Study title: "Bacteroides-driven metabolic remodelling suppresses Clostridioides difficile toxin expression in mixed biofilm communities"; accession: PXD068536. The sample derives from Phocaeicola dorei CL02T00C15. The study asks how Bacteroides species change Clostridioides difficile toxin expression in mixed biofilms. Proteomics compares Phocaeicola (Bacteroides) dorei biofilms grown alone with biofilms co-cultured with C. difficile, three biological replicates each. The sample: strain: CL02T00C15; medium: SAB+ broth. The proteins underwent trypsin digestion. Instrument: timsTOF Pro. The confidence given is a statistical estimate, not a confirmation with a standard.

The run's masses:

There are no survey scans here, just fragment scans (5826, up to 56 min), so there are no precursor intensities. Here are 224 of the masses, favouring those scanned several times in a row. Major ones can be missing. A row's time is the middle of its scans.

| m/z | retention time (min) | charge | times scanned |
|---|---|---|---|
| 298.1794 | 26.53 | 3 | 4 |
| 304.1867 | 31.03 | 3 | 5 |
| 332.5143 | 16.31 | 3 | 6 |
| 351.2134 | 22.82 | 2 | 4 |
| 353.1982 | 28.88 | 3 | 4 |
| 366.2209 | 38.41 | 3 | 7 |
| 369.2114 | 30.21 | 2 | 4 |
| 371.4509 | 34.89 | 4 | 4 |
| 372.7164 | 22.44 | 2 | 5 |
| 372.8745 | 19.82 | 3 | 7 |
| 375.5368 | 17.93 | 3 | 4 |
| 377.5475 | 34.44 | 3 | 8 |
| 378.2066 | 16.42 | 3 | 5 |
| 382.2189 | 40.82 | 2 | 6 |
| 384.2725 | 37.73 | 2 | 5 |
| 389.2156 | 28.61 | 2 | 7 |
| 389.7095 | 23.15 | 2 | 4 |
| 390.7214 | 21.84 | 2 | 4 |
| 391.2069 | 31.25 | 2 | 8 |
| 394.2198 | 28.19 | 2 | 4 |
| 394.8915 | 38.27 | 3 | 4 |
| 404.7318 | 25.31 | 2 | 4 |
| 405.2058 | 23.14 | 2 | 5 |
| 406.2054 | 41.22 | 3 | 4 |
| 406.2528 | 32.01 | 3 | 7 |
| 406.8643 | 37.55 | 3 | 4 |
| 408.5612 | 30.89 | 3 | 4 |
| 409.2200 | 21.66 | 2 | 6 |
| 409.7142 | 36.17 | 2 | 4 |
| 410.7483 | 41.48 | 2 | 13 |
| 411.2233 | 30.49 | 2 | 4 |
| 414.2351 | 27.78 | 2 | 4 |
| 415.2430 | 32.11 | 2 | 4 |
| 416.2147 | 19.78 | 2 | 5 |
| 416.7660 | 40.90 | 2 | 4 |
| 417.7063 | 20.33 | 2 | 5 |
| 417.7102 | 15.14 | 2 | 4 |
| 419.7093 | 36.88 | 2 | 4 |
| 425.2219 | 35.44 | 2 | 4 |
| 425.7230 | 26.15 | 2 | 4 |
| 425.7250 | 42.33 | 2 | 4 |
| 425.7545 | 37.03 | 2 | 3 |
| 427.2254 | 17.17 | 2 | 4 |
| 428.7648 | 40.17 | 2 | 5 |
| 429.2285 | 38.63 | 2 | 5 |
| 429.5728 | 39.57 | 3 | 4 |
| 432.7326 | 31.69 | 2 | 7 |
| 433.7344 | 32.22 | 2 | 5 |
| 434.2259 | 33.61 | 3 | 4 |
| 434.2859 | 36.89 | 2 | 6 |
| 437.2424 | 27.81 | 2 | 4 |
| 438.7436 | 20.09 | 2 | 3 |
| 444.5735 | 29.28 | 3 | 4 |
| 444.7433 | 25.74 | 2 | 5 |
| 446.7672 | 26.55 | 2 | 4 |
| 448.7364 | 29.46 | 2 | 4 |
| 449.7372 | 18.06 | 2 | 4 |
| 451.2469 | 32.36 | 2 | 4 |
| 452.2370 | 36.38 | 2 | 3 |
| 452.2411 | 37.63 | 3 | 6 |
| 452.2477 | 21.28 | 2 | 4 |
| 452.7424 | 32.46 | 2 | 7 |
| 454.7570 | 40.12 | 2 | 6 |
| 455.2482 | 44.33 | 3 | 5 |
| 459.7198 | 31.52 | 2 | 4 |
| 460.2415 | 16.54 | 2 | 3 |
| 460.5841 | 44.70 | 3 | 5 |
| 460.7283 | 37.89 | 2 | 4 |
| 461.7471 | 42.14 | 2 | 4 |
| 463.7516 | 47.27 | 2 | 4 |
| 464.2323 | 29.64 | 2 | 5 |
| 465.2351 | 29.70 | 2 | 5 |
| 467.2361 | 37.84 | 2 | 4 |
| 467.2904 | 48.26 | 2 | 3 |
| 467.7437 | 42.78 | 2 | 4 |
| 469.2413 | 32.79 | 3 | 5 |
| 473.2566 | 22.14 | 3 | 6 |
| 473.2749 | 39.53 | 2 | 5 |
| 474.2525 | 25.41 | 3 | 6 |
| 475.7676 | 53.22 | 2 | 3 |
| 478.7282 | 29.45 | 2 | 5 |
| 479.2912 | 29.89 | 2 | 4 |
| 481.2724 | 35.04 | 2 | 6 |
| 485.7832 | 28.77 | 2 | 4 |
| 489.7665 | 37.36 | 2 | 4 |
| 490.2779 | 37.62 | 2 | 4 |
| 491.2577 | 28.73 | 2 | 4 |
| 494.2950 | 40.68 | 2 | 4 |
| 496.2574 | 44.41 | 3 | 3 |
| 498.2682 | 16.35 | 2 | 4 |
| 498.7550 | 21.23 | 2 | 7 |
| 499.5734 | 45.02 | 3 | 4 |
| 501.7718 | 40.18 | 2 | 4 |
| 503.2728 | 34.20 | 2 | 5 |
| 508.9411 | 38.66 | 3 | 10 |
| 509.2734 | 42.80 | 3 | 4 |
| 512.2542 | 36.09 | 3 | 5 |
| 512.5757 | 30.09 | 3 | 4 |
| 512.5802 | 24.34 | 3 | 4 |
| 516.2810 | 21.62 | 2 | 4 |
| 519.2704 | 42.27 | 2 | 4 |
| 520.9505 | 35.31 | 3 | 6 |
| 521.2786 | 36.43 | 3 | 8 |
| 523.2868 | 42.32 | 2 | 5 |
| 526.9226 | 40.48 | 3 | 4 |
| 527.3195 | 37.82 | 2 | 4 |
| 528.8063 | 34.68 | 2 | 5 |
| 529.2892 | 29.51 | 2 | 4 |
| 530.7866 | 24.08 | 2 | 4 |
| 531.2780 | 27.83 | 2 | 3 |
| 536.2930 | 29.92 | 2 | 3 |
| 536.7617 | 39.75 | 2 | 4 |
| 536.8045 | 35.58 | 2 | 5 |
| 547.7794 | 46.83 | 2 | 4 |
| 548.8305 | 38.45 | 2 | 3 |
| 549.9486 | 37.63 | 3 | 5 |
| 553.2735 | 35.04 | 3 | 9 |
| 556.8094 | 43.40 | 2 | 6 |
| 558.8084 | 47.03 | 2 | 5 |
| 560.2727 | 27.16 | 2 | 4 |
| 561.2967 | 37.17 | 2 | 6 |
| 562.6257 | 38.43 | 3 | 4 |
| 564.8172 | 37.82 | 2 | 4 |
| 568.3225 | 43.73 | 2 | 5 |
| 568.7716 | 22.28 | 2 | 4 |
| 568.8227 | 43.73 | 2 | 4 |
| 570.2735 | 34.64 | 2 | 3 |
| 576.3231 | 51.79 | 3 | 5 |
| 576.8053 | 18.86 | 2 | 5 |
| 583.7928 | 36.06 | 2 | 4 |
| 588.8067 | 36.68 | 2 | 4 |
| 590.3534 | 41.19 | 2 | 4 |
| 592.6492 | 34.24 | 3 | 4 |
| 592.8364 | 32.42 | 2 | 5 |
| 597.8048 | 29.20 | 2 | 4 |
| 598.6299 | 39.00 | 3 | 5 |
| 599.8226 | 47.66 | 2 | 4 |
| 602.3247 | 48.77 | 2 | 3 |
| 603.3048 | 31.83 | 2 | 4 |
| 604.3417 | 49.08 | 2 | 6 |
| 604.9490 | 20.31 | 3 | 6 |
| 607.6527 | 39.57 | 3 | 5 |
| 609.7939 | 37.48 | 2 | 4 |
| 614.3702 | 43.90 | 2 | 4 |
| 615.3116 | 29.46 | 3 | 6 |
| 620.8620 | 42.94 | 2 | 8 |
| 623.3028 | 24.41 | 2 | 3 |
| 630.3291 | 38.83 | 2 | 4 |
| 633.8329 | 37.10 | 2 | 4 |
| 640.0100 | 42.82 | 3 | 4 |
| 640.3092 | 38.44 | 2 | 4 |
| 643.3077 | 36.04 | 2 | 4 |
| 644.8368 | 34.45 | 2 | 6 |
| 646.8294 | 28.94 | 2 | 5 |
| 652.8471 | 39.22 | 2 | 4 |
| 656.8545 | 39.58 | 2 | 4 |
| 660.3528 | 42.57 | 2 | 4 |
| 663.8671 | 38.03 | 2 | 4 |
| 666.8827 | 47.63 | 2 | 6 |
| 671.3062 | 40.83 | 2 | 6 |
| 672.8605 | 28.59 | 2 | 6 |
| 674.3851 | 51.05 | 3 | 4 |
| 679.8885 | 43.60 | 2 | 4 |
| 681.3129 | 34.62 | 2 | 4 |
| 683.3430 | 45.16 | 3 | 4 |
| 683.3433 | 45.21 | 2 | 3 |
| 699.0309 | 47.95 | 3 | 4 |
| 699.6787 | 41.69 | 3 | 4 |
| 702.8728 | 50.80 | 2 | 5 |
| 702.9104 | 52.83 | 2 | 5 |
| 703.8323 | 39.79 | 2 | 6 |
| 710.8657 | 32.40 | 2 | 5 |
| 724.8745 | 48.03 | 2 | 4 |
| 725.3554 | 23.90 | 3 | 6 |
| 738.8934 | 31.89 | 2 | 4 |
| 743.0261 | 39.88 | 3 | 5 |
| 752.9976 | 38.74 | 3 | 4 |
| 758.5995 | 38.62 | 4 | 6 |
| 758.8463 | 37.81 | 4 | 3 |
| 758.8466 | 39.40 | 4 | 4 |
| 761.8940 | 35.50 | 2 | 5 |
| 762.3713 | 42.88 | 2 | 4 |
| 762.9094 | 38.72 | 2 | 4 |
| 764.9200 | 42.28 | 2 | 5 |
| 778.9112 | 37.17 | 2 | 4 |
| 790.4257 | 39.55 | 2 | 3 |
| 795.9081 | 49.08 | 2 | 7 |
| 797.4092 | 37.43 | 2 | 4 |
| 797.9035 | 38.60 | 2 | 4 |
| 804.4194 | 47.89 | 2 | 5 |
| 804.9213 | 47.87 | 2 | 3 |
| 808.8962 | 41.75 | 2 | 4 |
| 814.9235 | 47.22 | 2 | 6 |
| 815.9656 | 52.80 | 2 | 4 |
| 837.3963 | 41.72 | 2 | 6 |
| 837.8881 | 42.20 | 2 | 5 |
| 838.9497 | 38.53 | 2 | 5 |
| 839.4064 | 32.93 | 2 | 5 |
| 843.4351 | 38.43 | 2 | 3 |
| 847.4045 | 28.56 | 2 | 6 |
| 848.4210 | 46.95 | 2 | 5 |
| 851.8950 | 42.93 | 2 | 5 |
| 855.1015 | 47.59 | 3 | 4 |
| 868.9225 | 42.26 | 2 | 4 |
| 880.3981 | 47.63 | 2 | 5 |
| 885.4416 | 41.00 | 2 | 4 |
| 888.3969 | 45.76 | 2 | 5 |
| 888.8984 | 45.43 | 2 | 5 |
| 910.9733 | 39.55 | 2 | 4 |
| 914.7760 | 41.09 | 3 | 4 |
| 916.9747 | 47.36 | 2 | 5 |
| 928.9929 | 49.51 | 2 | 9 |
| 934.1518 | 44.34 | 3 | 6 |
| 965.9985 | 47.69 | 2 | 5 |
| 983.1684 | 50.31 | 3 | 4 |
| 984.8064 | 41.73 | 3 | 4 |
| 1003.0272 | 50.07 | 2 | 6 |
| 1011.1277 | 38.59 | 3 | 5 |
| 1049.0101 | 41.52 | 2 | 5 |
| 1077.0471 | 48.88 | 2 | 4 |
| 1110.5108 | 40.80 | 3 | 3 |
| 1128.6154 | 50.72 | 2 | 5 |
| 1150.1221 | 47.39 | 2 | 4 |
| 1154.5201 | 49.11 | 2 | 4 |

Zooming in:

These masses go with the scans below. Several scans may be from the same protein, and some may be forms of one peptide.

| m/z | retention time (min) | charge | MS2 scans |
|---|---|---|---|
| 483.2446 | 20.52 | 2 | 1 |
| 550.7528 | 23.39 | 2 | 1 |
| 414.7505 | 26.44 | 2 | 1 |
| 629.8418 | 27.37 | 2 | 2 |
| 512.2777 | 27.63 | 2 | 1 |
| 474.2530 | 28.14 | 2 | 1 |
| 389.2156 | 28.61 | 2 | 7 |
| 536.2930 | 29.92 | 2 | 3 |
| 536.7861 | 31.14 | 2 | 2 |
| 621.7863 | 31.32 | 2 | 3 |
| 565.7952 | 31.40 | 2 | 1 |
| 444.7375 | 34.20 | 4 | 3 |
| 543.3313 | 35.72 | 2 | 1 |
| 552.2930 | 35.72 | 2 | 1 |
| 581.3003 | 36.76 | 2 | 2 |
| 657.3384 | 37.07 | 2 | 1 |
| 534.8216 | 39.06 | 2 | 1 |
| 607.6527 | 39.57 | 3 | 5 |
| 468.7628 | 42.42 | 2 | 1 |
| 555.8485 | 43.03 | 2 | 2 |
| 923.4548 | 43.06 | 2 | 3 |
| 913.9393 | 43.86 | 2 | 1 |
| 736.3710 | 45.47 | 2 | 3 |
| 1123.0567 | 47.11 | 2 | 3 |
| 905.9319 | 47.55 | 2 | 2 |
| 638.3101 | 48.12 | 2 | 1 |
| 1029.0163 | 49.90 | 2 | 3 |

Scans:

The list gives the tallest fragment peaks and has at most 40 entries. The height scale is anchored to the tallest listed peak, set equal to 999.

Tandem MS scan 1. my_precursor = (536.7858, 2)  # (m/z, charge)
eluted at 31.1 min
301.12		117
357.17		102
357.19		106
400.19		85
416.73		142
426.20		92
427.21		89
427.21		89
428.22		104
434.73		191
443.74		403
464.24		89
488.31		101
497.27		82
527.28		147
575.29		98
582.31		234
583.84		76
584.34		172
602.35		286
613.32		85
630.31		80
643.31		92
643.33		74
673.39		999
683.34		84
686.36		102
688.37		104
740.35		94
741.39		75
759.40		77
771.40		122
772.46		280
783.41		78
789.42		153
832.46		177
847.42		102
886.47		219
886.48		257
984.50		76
Identified fragments: 488.31 = y4 | 602.35 = y5 +N | 673.39 = y6 +A | 772.46 = y7 +V | 886.48 = y8 +N | 301.12 = b3 +AN[+0.9840]N | 400.19 = b4 +V | 584.34 = y5-H2O | 984.50 = y9-NH3
Match: AN[+0.9840]NVANELVK
Est. probability: 0.90
Alternatives: ANN[+0.9840]VANELVK (prob. 0.10)
These differ only in where the modification sits.
Protein: Membrane protein (CE91St7_05280, A0AA37KBU9)

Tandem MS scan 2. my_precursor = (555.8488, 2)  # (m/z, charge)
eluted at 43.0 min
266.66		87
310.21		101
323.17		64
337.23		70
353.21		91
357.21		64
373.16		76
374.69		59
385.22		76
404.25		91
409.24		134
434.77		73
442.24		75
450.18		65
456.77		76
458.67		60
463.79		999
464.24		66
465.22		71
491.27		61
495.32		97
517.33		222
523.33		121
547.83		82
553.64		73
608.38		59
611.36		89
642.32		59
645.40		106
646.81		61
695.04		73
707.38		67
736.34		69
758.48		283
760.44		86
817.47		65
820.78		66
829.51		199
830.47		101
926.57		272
Identified fragments: 404.25 = y4 | 517.33 = y5 +I | 645.40 = y6 +Q | 758.48 = y7 +L | 829.51 = y8 +A | 926.57 = y9 +P | 463.79 = y9 2+ | 353.21 = b4 | 523.33 = internal-PALQI
Match: IAPALQISIGK
Est. probability: 0.99
Protein: Membrane protein (CE91St7_05280, A0AA37KBU9)

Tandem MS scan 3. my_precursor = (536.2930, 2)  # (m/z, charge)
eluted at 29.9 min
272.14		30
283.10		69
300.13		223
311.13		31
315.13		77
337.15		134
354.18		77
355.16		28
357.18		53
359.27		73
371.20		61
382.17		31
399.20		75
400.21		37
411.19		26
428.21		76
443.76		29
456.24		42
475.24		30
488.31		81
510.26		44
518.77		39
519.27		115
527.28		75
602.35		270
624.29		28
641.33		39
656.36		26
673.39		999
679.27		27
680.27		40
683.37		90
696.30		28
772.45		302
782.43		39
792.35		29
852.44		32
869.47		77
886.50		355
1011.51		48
Against scan 1, this peptide measures about 0.99 Da lighter. Recurring here: that scan's y4, y5, y6, y7 and y8. Moved by the same mass: that scan's b3 to 300.13, b4 to 399.20.
Identified fragments: 359.27 = y3 +LVK | 488.31 = y4 +E | 602.35 = y5 +N | 673.39 = y6 +A | 772.45 = y7 +V | 886.50 = y8 +N | 443.76 = y8 2+ | 300.13 = b3 +ANN | 399.20 = b4 +V | 656.36 = y6-NH3 | 869.47 = y8-NH3 | 283.10 = b3-NH3 | 382.17 = b4-NH3 | 696.30 = b7-NH3 | 272.14 = a3 | 371.20 = a4 | 527.28 = prec-H2O 2+ | 315.13 = internal-ANE | 357.18 = internal-NEL | 428.21 = internal-ANEL | 456.24 = internal-NELV
Match: ANNVANELVK
Est. probability: 0.99
Protein: Membrane protein (CE91St7_05280, A0AA37KBU9)

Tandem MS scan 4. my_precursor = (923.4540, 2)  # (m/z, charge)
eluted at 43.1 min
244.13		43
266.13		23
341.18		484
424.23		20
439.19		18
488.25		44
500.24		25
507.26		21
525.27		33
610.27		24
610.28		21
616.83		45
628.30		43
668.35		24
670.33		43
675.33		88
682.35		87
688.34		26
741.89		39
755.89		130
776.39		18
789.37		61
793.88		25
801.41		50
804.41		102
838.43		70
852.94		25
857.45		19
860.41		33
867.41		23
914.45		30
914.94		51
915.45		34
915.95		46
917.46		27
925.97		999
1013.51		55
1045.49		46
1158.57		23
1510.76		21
Identified fragments: 675.33 = y7 | 789.37 = y8 +N | 860.41 = y9 +A | 1045.49 = y11 +NA | 1158.57 = y12 +I | 424.23 = b3 +IFY | 525.27 = b4 +T | 688.34 = b5 +Y | 801.41 = b6 +I | 915.45 = b7 +N | 507.26 = b4-H2O | 670.33 = b5-H2O | 914.45 = prec-H2O 2+ | 914.94 = prec-NH3 2+
Match: IFYTYINAANPTGDASK
Est. probability: 0.99
Protein: NigD-like C-terminal domain-containing protein (FSA04_04205, A0A5C6LE21)

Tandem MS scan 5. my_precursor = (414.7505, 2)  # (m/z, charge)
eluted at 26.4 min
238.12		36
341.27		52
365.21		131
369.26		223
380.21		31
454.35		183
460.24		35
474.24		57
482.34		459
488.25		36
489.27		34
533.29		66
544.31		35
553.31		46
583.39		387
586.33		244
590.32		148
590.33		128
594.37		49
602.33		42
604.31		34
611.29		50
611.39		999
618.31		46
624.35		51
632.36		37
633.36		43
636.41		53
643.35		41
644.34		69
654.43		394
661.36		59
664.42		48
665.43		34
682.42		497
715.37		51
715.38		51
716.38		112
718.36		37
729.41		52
Identified fragments: 460.24 = y4 | 369.26 = b3 +RVI | 482.34 = b4 +I | 611.39 = b5 +E | 682.42 = b6 +A | 594.37 = b5-NH3 | 664.42 = b6-H2O | 341.27 = a3 | 454.35 = a4 | 583.39 = a5 | 654.43 = a6
Match: RVIIEAQ
Est. probability: 0.90
Protein: Membrane protein (CE91St7_05280, A0AA37KBU9)

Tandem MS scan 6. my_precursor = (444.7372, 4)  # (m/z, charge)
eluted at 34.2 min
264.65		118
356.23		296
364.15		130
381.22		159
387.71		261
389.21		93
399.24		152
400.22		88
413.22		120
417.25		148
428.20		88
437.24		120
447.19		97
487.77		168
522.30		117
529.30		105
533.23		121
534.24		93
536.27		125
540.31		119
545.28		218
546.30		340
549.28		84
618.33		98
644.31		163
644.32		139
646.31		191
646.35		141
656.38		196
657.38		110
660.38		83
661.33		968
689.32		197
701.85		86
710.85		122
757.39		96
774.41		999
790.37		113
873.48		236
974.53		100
Identified fragments: 873.48 = y8 | 437.24 = y8 2+ | 646.35 = b5 | 774.41 = b6 +Q | 387.71 = b6 2+ | 545.28 = b9 2+ +ESV | 757.39 = b6-NH3 | 536.27 = b9-H2O 2+
Match: EM[+15.9949]LKKQESVEGLVNR
Est. probability: 0.50
Protein: Trigger factor (tig, A0A5C6KD54), if the peptide is right

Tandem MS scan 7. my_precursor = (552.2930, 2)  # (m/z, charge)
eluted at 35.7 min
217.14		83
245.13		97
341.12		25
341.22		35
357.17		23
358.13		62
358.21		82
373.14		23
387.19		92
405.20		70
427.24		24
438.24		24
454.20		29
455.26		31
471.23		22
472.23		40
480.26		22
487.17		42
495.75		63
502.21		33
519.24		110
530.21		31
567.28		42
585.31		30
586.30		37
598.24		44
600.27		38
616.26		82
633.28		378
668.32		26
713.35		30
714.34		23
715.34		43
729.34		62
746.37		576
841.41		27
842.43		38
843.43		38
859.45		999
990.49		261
Identified fragments: 405.20 = y3 +EEK | 519.24 = y4 +N | 633.28 = y5 +N | 746.37 = y6 +L | 859.45 = y7 +L | 990.49 = y8 +M | 495.75 = y8 2+ | 245.13 = b2 +IM | 358.21 = b3 +L | 387.19 = y3-H2O | 502.21 = y4-NH3 | 616.26 = y5-NH3 | 729.34 = y6-NH3 | 842.43 = y7-NH3 | 217.14 = a2 | 341.22 = internal-LLN | 373.14 = internal-NEE | 455.26 = internal-LLNN | 843.43 = y7-NH3 isotope
Match: IMLLNNEEK
Est. probability: 0.99
Protein: Trigger factor (tig, A0A5C6KD54)

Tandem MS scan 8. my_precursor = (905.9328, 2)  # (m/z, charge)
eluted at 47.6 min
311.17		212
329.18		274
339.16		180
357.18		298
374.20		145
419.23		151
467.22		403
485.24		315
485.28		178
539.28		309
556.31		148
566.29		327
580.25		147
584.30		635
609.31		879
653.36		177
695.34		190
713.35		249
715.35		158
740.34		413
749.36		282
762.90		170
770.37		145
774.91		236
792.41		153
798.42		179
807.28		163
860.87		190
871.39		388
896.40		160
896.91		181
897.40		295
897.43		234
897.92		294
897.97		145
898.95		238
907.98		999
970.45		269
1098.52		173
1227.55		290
Identified fragments: 609.31 = y5 | 740.34 = y6 +M | 871.39 = y7 +M | 970.45 = y8 +V | 1098.52 = y10 +GA | 1227.55 = y11 +E | 357.18 = b4 | 485.24 = b5 +Q | 584.30 = b6 +V | 713.35 = b7 +E | 770.37 = b8 +G | 339.16 = b4-H2O | 467.22 = b5-H2O | 566.29 = b6-H2O | 695.34 = b7-H2O | 329.18 = a4 | 556.31 = a6 | 896.91 = prec-H2O 2+ | 897.43 = prec-NH3 2+
Match: EGGIQVEGAVMMPAYMK
Est. probability: 0.99
Protein: Trigger factor (tig, A0A5C6KD54)

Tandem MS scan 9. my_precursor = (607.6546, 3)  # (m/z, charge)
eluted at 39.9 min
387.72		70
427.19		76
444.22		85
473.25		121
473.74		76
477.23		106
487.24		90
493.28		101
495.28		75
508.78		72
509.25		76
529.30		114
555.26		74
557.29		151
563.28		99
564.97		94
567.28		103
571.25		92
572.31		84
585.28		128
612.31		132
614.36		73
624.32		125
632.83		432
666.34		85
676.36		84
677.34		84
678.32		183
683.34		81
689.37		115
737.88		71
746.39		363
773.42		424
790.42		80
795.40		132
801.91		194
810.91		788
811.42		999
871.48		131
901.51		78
Identified fragments: 871.48 = b8
Match: ISELLEVSVSEIINFE
Est. probability: 0.55
Protein: Helix-turn-helix transcriptional regulator (F2Y51_14345, A0A4Q5HRJ5), if the peptide is right

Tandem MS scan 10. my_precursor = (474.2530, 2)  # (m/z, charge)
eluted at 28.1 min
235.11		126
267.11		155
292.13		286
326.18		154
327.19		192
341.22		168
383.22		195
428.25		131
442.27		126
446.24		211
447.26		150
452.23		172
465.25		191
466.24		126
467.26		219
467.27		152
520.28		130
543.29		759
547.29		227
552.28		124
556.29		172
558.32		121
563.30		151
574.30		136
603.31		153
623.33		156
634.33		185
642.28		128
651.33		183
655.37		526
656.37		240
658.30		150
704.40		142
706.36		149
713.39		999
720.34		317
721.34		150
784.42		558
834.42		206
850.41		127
Identified fragments: 543.29 = y5 | 656.37 = y6 +I | 713.39 = y7 +G | 784.42 = y8 +A | 235.11 = b2 +YA | 292.13 = b3 +G | 326.18 = y3-NH3 | 465.25 = prec-H2O 2+
Match: YAGIEAPAR
Est. probability: 0.99
Protein: Family 20 glycosylhydrolase (GKD17_23170, A0A858XT91)

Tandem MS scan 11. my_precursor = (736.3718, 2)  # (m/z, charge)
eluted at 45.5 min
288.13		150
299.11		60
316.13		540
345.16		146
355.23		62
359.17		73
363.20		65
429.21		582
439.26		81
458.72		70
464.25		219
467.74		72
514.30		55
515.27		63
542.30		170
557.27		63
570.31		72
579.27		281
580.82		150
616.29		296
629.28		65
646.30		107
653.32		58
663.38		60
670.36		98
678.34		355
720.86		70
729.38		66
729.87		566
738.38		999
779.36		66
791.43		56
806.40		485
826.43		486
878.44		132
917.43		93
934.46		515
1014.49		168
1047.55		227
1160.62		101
Identified fragments: 616.29 = y5 | 729.38 = y6 +L | 826.43 = y7 +P | 1014.49 = y9 +GM | 345.16 = b3 +VNM | 515.27 = b5 +LG | 646.30 = b6 +M | 629.28 = b6-NH3
Match: VNMLGMPLPNEEK
Est. probability: 0.99
Protein: Trigger factor (tig, A0A5C6KD54)

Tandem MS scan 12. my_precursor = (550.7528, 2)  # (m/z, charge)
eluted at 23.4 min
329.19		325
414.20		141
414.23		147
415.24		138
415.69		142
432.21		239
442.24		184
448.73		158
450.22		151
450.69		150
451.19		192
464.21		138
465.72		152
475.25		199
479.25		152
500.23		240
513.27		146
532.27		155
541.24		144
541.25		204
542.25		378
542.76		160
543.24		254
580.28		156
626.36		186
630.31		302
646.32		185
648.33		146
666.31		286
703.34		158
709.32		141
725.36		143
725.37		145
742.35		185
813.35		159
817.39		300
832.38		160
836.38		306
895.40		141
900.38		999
Identified fragments: 666.31 = y5 | 813.35 = y6 +M[+15.9949] | 900.38 = y7 +S | 450.69 = y7 2+ | 500.23 = y8 2+ +V | 836.38 = y7-CH4SO
Match: TVSM[+15.9949]EEFNK
Est. probability: 0.99
Protein: Trigger factor (tig, A0A5C6KD54)

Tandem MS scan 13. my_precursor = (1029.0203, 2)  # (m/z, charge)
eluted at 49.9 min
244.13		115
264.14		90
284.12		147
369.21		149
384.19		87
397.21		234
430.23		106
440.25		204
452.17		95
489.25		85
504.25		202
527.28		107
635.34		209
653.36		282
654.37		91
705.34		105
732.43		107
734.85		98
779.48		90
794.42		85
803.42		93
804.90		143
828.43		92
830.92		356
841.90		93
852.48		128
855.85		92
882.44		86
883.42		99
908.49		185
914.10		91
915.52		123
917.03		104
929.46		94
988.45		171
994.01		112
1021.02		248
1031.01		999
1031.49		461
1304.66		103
Identified fragments: 1304.66 = y11 | 830.92 = y15 2+ | 284.12 = b3 +APD | 397.21 = b4 +I
Match: APDIPSATQWTSAIDLTNR
Est. probability: 0.60
Protein: Choloylglycine hydrolase (CE91St7_30080, A0A076IM21), if the peptide is right

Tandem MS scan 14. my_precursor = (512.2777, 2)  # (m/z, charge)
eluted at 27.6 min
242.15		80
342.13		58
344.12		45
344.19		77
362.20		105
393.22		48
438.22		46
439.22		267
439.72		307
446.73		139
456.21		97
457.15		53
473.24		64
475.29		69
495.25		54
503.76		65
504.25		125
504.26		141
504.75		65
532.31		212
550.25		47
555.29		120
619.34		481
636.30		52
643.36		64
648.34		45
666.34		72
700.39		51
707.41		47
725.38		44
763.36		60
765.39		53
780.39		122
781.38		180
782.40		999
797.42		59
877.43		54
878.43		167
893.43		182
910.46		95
Identified fragments: 362.20 = y3 +QSK | 475.29 = y4 +L | 532.31 = y5 +G | 619.34 = y6 +S | 782.40 = y7 +Y | 910.46 = y8 +Q | 242.15 = b2 +LQ | 877.43 = b8 | 344.19 = y3-H2O | 893.43 = y8-NH3 | 446.73 = y8-H2O 2+ | 503.76 = prec-NH3 2+
Match: LQYSGLQSK
Est. probability: 0.99
Protein: Membrane protein (CE91St7_05280, A0AA37KBU9)

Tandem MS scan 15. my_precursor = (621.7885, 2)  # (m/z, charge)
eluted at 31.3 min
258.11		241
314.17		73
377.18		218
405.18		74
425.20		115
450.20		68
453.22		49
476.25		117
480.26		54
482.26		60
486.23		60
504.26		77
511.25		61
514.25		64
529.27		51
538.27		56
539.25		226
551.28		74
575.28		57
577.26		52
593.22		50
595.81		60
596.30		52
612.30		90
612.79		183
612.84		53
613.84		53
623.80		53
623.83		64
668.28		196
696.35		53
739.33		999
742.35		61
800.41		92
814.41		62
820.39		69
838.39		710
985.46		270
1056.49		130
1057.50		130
Identified fragments: 425.20 = y3 +YDK | 539.25 = y4 +N | 668.28 = y5 +E | 739.33 = y6 +A | 838.39 = y7 +V | 985.46 = y8 +F | 1056.49 = y9 +A | 258.11 = b3 +GEA | 405.18 = b4 +F | 575.28 = b6 +VA | 820.39 = y7-H2O | 486.23 = b5-H2O | 377.18 = a4 | 612.79 = prec-H2O 2+ | 1057.50 = y9 isotope
Match: GEAFVAENYDK
Est. probability: 0.99
Protein: Trigger factor (tig, A0A5C6KD54)

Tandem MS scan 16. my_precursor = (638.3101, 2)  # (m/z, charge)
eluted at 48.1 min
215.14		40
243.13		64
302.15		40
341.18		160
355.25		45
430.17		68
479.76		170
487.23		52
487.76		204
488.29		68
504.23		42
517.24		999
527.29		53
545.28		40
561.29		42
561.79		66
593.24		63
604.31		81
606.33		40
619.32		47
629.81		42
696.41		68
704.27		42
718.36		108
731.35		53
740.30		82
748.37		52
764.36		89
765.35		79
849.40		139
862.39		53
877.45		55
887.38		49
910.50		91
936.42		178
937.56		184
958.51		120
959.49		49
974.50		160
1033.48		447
Identified fragments: 604.31 = y4 | 718.36 = y5 +N | 849.40 = y6 +M | 936.42 = y7 +S | 1033.48 = y8 +P | 517.24 = y8 2+ | 243.13 = b2 +IE | 215.14 = a2 | 430.17 = internal-PSMN | 593.24 = internal-PSMNY | 740.30 = internal-PSMNYF
Match: IEPSMNYFFK
Est. probability: 0.99
Protein: Outer membrane beta-barrel protein (CE91St7_08150, A0A076IZ74)

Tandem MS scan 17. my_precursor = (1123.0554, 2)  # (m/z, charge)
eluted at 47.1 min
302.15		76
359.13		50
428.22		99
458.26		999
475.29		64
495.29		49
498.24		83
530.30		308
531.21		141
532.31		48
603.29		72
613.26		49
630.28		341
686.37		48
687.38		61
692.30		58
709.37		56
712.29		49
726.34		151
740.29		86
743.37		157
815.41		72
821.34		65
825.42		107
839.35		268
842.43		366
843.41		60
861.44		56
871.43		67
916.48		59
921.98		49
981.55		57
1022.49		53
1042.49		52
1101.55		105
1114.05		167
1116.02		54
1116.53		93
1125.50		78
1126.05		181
Identified fragments: 458.26 = y4 | 686.37 = y6 +EV | 916.48 = y8 +VM | 531.21 = b5 | 630.28 = b6 +V | 743.37 = b7 +L | 842.43 = b8 +V | 613.26 = b6-NH3 | 726.34 = b7-NH3 | 1114.05 = prec-H2O 2+
Match: SNSQNVLVGESVDVMEVPVDK
Est. probability: 0.90
Protein: Membrane protein (CE91St7_05280, A0AA37KBU9)

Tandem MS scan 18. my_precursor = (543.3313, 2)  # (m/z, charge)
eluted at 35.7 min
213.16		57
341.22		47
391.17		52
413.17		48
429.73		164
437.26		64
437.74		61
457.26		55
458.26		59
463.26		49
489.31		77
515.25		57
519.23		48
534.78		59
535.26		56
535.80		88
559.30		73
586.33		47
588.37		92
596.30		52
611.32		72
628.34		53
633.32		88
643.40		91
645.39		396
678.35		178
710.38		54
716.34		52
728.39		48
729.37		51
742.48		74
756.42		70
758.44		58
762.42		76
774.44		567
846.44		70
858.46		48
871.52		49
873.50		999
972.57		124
Identified fragments: 489.31 = y4 | 588.37 = y5 +V | 645.39 = y6 +G | 774.44 = y7 +E | 873.50 = y8 +V | 437.26 = y8 2+ | 972.57 = y9 +V | 213.16 = b2 +IV | 756.42 = y7-H2O
Match: IVVEGVQTLK
Est. probability: 0.99
Protein: Efflux RND transporter periplasmic adaptor subunit (GKD17_17590, A0A858XQL2)

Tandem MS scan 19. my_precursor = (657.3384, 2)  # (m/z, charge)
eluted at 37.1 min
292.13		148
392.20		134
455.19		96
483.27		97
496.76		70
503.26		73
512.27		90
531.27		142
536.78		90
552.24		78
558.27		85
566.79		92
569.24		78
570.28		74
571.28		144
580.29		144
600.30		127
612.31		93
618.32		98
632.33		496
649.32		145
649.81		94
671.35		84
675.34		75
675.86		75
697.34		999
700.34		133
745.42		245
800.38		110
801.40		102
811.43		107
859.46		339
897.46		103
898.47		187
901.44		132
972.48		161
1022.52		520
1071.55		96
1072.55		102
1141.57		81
Identified fragments: 632.33 = y5 | 745.42 = y6 +I | 859.46 = y7 +N | 1022.52 = y8 +Y | 292.13 = b2 +YQ | 455.19 = b3 +Y | 569.24 = b4 +N | 566.79 = y9-H2O 2+
Match: YQYNITDQIR
Est. probability: 0.90
Protein: Outer membrane beta-barrel protein (CE91St7_08150, A0A076IZ74)
Probably co-isolated: YAVSHLETAVSLPANHMK, charge 3, m/z 656.67; its peaks: 558.27 = b5 | 671.35 = b6 | 697.34 = y6 | 897.46 = y8 | 901.44 = b8 | 972.48 = b9 | 1071.55 = b10

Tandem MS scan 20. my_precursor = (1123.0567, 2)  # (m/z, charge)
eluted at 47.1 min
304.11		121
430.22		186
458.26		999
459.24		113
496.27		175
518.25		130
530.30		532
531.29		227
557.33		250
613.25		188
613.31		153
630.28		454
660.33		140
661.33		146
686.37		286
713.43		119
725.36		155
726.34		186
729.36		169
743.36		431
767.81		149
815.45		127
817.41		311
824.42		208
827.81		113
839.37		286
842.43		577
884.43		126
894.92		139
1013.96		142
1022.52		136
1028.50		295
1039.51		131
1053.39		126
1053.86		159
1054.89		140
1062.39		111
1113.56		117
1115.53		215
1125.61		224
Same precursor as scan 17 and at about the same time. The peaks in common include that scan's b6, b7, b8, y4 and y6.
Identified fragments: 458.26 = y4 | 557.33 = y5 +V | 686.37 = y6 +E | 817.41 = y7 +M | 1022.52 = y19 2+ | 630.28 = b6 | 743.36 = b7 +L | 842.43 = b8 +V | 1028.50 = b10 +GE | 1115.53 = b11 +S | 1113.56 = y10-NH3 | 613.25 = b6-NH3 | 725.36 = b7-H2O | 726.34 = b7-NH3 | 824.42 = b8-H2O
Match: SNSQNVLVGESVDVMEVPVDK
Est. probability: 0.99
Protein: Membrane protein (CE91St7_05280, A0AA37KBU9)

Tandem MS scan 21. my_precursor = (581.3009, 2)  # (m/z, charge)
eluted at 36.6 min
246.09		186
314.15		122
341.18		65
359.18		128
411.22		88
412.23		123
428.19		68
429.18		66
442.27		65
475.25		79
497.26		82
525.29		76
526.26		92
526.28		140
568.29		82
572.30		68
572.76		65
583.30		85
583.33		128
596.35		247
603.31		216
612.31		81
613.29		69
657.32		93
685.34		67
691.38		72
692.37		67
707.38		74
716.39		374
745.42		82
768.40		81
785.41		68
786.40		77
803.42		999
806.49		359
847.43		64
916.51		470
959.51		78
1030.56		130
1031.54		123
Identified fragments: 475.25 = y4 | 603.31 = y5 +Q | 716.39 = y6 +L | 803.42 = y7 +S | 916.51 = y8 +I | 1030.56 = y9 +N | 246.09 = b2 +MN | 359.18 = b3 +I | 786.40 = y7-NH3 | 428.19 = b4-H2O | 429.18 = b4-NH3 | 572.30 = prec-H2O 2+ | 442.27 = internal-ISLQ
Match: MNISLQNVDK
Est. probability: 0.99
Protein: Trigger factor (tig, A0A5C6KD54)

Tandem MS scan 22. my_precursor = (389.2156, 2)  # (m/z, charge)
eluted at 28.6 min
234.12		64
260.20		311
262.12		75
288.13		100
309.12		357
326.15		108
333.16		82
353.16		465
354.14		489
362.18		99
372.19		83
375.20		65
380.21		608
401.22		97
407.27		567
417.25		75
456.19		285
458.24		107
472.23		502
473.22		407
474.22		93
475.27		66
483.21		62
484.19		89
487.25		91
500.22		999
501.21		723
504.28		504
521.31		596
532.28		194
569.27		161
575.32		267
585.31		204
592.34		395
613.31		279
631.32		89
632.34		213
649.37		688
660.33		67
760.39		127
Identified fragments: none made
Match: unassigned

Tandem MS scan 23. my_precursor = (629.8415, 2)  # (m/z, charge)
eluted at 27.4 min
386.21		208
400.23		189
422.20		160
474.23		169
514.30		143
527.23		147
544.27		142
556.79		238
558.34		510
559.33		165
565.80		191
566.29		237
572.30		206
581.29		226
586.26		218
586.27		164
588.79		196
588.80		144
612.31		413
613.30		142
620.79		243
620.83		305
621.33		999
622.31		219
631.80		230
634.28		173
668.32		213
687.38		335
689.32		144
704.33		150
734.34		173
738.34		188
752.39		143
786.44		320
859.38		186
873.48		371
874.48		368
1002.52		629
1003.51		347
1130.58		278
Identified fragments: 558.34 = y5 | 687.38 = y6 +E | 786.44 = y7 +V | 873.48 = y8 +S | 1002.52 = y9 +E | 1130.58 = y10 +Q | 565.80 = y10 2+ | 386.21 = b3 +KQE | 572.30 = b5 +SV | 556.79 = y10-H2O 2+ | 620.83 = prec-H2O 2+ | 621.33 = prec-NH3 2+
Match: KQESVEGLVNR
Est. probability: 0.99
Protein: Trigger factor (tig, A0A5C6KD54)

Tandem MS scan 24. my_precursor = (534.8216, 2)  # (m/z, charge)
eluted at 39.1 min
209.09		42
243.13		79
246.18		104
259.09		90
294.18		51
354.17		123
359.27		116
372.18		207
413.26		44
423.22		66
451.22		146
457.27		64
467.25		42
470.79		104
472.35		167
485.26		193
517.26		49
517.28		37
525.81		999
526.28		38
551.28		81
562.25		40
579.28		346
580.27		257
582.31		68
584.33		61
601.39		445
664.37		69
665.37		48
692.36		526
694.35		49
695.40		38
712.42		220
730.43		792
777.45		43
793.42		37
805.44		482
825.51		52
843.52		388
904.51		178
Identified fragments: 246.18 = y2 +VK | 359.27 = y3 +I | 472.35 = y4 +I | 601.39 = y5 +E | 730.43 = y6 +E | 843.52 = y7 +I | 470.79 = y8 2+ +P | 712.42 = y6-H2O | 825.51 = y7-H2O | 413.26 = y7-H2O 2+ | 209.09 = b2-NH3 | 451.22 = b4-NH3 | 579.28 = b5-H2O | 580.27 = b5-NH3 | 692.36 = b6-H2O | 805.44 = b7-H2O | 904.51 = b8-H2O | 525.81 = prec-H2O 2+ | 259.09 = internal-EE | 354.17 = internal-IEE-H2O | 372.18 = internal-IEE | 485.26 = internal-IEEI | 582.31 = internal-PIEEI | 695.40 = internal-PIEEII
Match: QPIEEIIVK
Est. probability: 0.99
Protein: Choloylglycine hydrolase (CE91St7_30080, A0A076IM21)

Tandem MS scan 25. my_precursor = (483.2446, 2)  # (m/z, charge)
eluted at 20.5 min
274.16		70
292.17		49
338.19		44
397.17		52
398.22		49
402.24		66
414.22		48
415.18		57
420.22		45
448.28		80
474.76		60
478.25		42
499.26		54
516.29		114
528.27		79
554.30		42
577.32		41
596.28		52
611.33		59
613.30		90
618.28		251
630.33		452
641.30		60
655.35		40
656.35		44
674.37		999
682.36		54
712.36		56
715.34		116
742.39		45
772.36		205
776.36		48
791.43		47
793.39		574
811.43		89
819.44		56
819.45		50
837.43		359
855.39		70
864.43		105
Identified fragments: 402.24 = y3 +NIR | 516.29 = y4 +N | 630.33 = y5 +N | 793.39 = y6 +Y | 864.43 = y7 +A | 499.26 = y4-NH3 | 613.30 = y5-NH3 | 776.36 = y6-NH3
Match: TAYNNNIR
Est. probability: 0.99
Protein: Choloylglycine hydrolase (CE91St7_30080, A0A076IM21)
Probably co-isolated: KYPESTLK, charge 2, m/z 483.27; its peaks: 292.17 = b2 | 448.28 = y4 | 577.32 = y5 | 674.37 = y6 | 837.43 = y7

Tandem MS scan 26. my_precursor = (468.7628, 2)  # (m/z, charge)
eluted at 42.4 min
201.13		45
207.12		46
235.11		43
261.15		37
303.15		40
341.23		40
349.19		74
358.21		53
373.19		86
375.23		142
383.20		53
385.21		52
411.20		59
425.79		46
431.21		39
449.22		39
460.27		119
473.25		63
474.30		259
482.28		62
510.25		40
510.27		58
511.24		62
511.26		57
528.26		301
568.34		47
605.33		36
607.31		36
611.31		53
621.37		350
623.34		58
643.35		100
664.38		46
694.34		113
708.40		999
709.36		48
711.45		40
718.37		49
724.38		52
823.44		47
Identified fragments: 375.23 = y3 +TVR | 474.30 = y4 +V | 621.37 = y5 +F | 708.40 = y6 +S | 358.21 = y3-NH3 | 201.13 = a2
Match: DLSFVTVR
Est. probability: 0.99
Protein: Beta-galactosidase (CE91St7_45450, A0AA37KMN6)

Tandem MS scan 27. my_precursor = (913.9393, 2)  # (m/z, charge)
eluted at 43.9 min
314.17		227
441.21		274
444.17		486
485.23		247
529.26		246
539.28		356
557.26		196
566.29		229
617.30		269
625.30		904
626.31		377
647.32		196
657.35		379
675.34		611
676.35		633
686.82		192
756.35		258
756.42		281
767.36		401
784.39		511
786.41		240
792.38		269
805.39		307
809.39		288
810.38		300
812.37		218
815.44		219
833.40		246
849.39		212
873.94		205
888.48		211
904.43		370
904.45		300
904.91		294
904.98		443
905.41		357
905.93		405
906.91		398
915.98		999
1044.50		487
Identified fragments: 625.30 = y5 | 756.35 = y6 +M | 792.38 = y14 2+ | 485.23 = b5 | 566.29 = b6-H2O | 904.91 = prec-H2O 2+ | 905.41 = prec-NH3 2+
Match: EGGIQVEGAVMMPAYM[+15.9949]K
Est. probability: 0.85
Protein: Trigger factor (tig, A0A5C6KD54)

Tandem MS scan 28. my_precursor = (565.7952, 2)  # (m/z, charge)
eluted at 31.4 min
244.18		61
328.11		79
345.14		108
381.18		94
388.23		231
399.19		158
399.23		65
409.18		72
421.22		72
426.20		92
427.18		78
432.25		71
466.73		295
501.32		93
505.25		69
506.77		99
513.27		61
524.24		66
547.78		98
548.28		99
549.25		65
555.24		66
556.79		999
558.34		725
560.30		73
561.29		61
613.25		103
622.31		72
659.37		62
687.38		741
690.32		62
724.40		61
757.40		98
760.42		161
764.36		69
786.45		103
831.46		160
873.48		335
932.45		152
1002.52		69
Compared with scan 23, the neutral mass is about 128.09 Da lighter. Recurring here: that scan's y5, y6, y7, y8 and y9.
Identified fragments: 388.23 = y3 +VNR | 501.32 = y4 +L | 558.34 = y5 +G | 687.38 = y6 +E | 786.45 = y7 +V | 873.48 = y8 +S | 1002.52 = y9 +E | 345.14 = b3 +QES | 328.11 = b3-NH3 | 426.20 = b4-H2O | 427.18 = b4-NH3 | 555.24 = b5-H2O | 613.25 = b6-NH3 | 556.79 = prec-H2O 2+
Match: QESVEGLVNR
Est. probability: 0.99
Protein: Trigger factor (tig, A0A5C6KD54)

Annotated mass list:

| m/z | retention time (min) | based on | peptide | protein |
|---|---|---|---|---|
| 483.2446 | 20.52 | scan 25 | TAYNNNIR | Choloylglycine hydrolase (A0A076IM21) |
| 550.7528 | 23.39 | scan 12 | TVSM[+15.9949]EEFNK | tig |
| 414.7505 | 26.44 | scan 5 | RVIIEAQ | Membrane protein (A0AA37KBU9) |
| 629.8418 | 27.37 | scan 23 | KQESVEGLVNR | tig |
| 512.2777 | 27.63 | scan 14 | LQYSGLQSK | Membrane protein (A0AA37KBU9) |
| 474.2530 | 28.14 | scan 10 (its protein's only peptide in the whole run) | YAGIEAPAR | Family 20 glycosylhydrolase (A0A858XT91) (rests on one peptide) |
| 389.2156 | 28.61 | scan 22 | not assigned | - |
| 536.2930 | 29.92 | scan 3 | ANNVANELVK | Membrane protein (A0AA37KBU9) |
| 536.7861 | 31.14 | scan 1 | AN[+0.9840]NVANELVK (site uncertain) | Membrane protein (A0AA37KBU9) |
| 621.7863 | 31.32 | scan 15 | GEAFVAENYDK | tig |
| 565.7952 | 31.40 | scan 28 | QESVEGLVNR | tig |
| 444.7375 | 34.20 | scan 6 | EM[+15.9949]LKKQESVEGLVNR (uncertain) | tig, if the peptide is right |
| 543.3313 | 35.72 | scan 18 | IVVEGVQTLK | Efflux RND transporter periplasmic adaptor subunit (A0A858XQL2) |
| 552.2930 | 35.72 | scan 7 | IMLLNNEEK | tig |
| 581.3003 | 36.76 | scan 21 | MNISLQNVDK | tig |
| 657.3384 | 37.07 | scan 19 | YQYNITDQIR | Outer membrane beta-barrel protein (A0A076IZ74) |
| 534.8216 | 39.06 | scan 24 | QPIEEIIVK | Choloylglycine hydrolase (A0A076IM21) |
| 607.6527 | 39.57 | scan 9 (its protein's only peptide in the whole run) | ISELLEVSVSEIINFE (uncertain) | Helix-turn-helix transcriptional regulator (A0A4Q5HRJ5), if the peptide is right (rests on one peptide) |
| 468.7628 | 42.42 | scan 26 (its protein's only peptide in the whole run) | DLSFVTVR | Beta-galactosidase (A0AA37KMN6) (rests on one peptide) |
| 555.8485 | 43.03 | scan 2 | IAPALQISIGK | Membrane protein (A0AA37KBU9) |
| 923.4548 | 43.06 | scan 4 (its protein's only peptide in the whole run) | IFYTYINAANPTGDASK | NigD-like C-terminal domain-containing protein (A0A5C6LE21) (rests on one peptide) |
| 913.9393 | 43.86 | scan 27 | EGGIQVEGAVMMPAYM[+15.9949]K | tig |
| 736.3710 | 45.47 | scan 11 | VNMLGMPLPNEEK | tig |
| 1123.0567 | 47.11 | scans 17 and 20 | SNSQNVLVGESVDVMEVPVDK | Membrane protein (A0AA37KBU9) |
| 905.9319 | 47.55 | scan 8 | EGGIQVEGAVMMPAYMK | tig |
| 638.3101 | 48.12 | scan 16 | IEPSMNYFFK | Outer membrane beta-barrel protein (A0A076IZ74) |
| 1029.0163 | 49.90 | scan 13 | APDIPSATQWTSAIDLTNR (uncertain) | Choloylglycine hydrolase (A0A076IM21), if the peptide is right |

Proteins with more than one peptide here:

- Scans 1, 2, 3, 5, 14, 17 and 20: 5 peptides of Membrane protein (CE91St7_05280, A0AA37KBU9). These scans cover residues 25-45, 82-92, 102-110, 359-368 and 395-401 of its 401 residues.
- Scans 7, 8, 11, 12, 15, 21, 23, 27 and 28: 8 peptides of Trigger factor (tig, A0A5C6KD54). These scans cover residues 1-10, 84-96, 183-199, 329-348, 410-420 and 440-448 of its 451 residues. Scan 6 may belong here too.
- Scans 16 and 19: 2 peptides of Outer membrane beta-barrel protein (CE91St7_08150, A0A076IZ74). These scans cover residues 46-65 of its 163 residues.
- Scans 24 and 25: 2 peptides of Choloylglycine hydrolase (CE91St7_30080, A0A076IM21). These scans cover residues 319-326 and 351-359 of its 359 residues. Scan 13 may belong here too.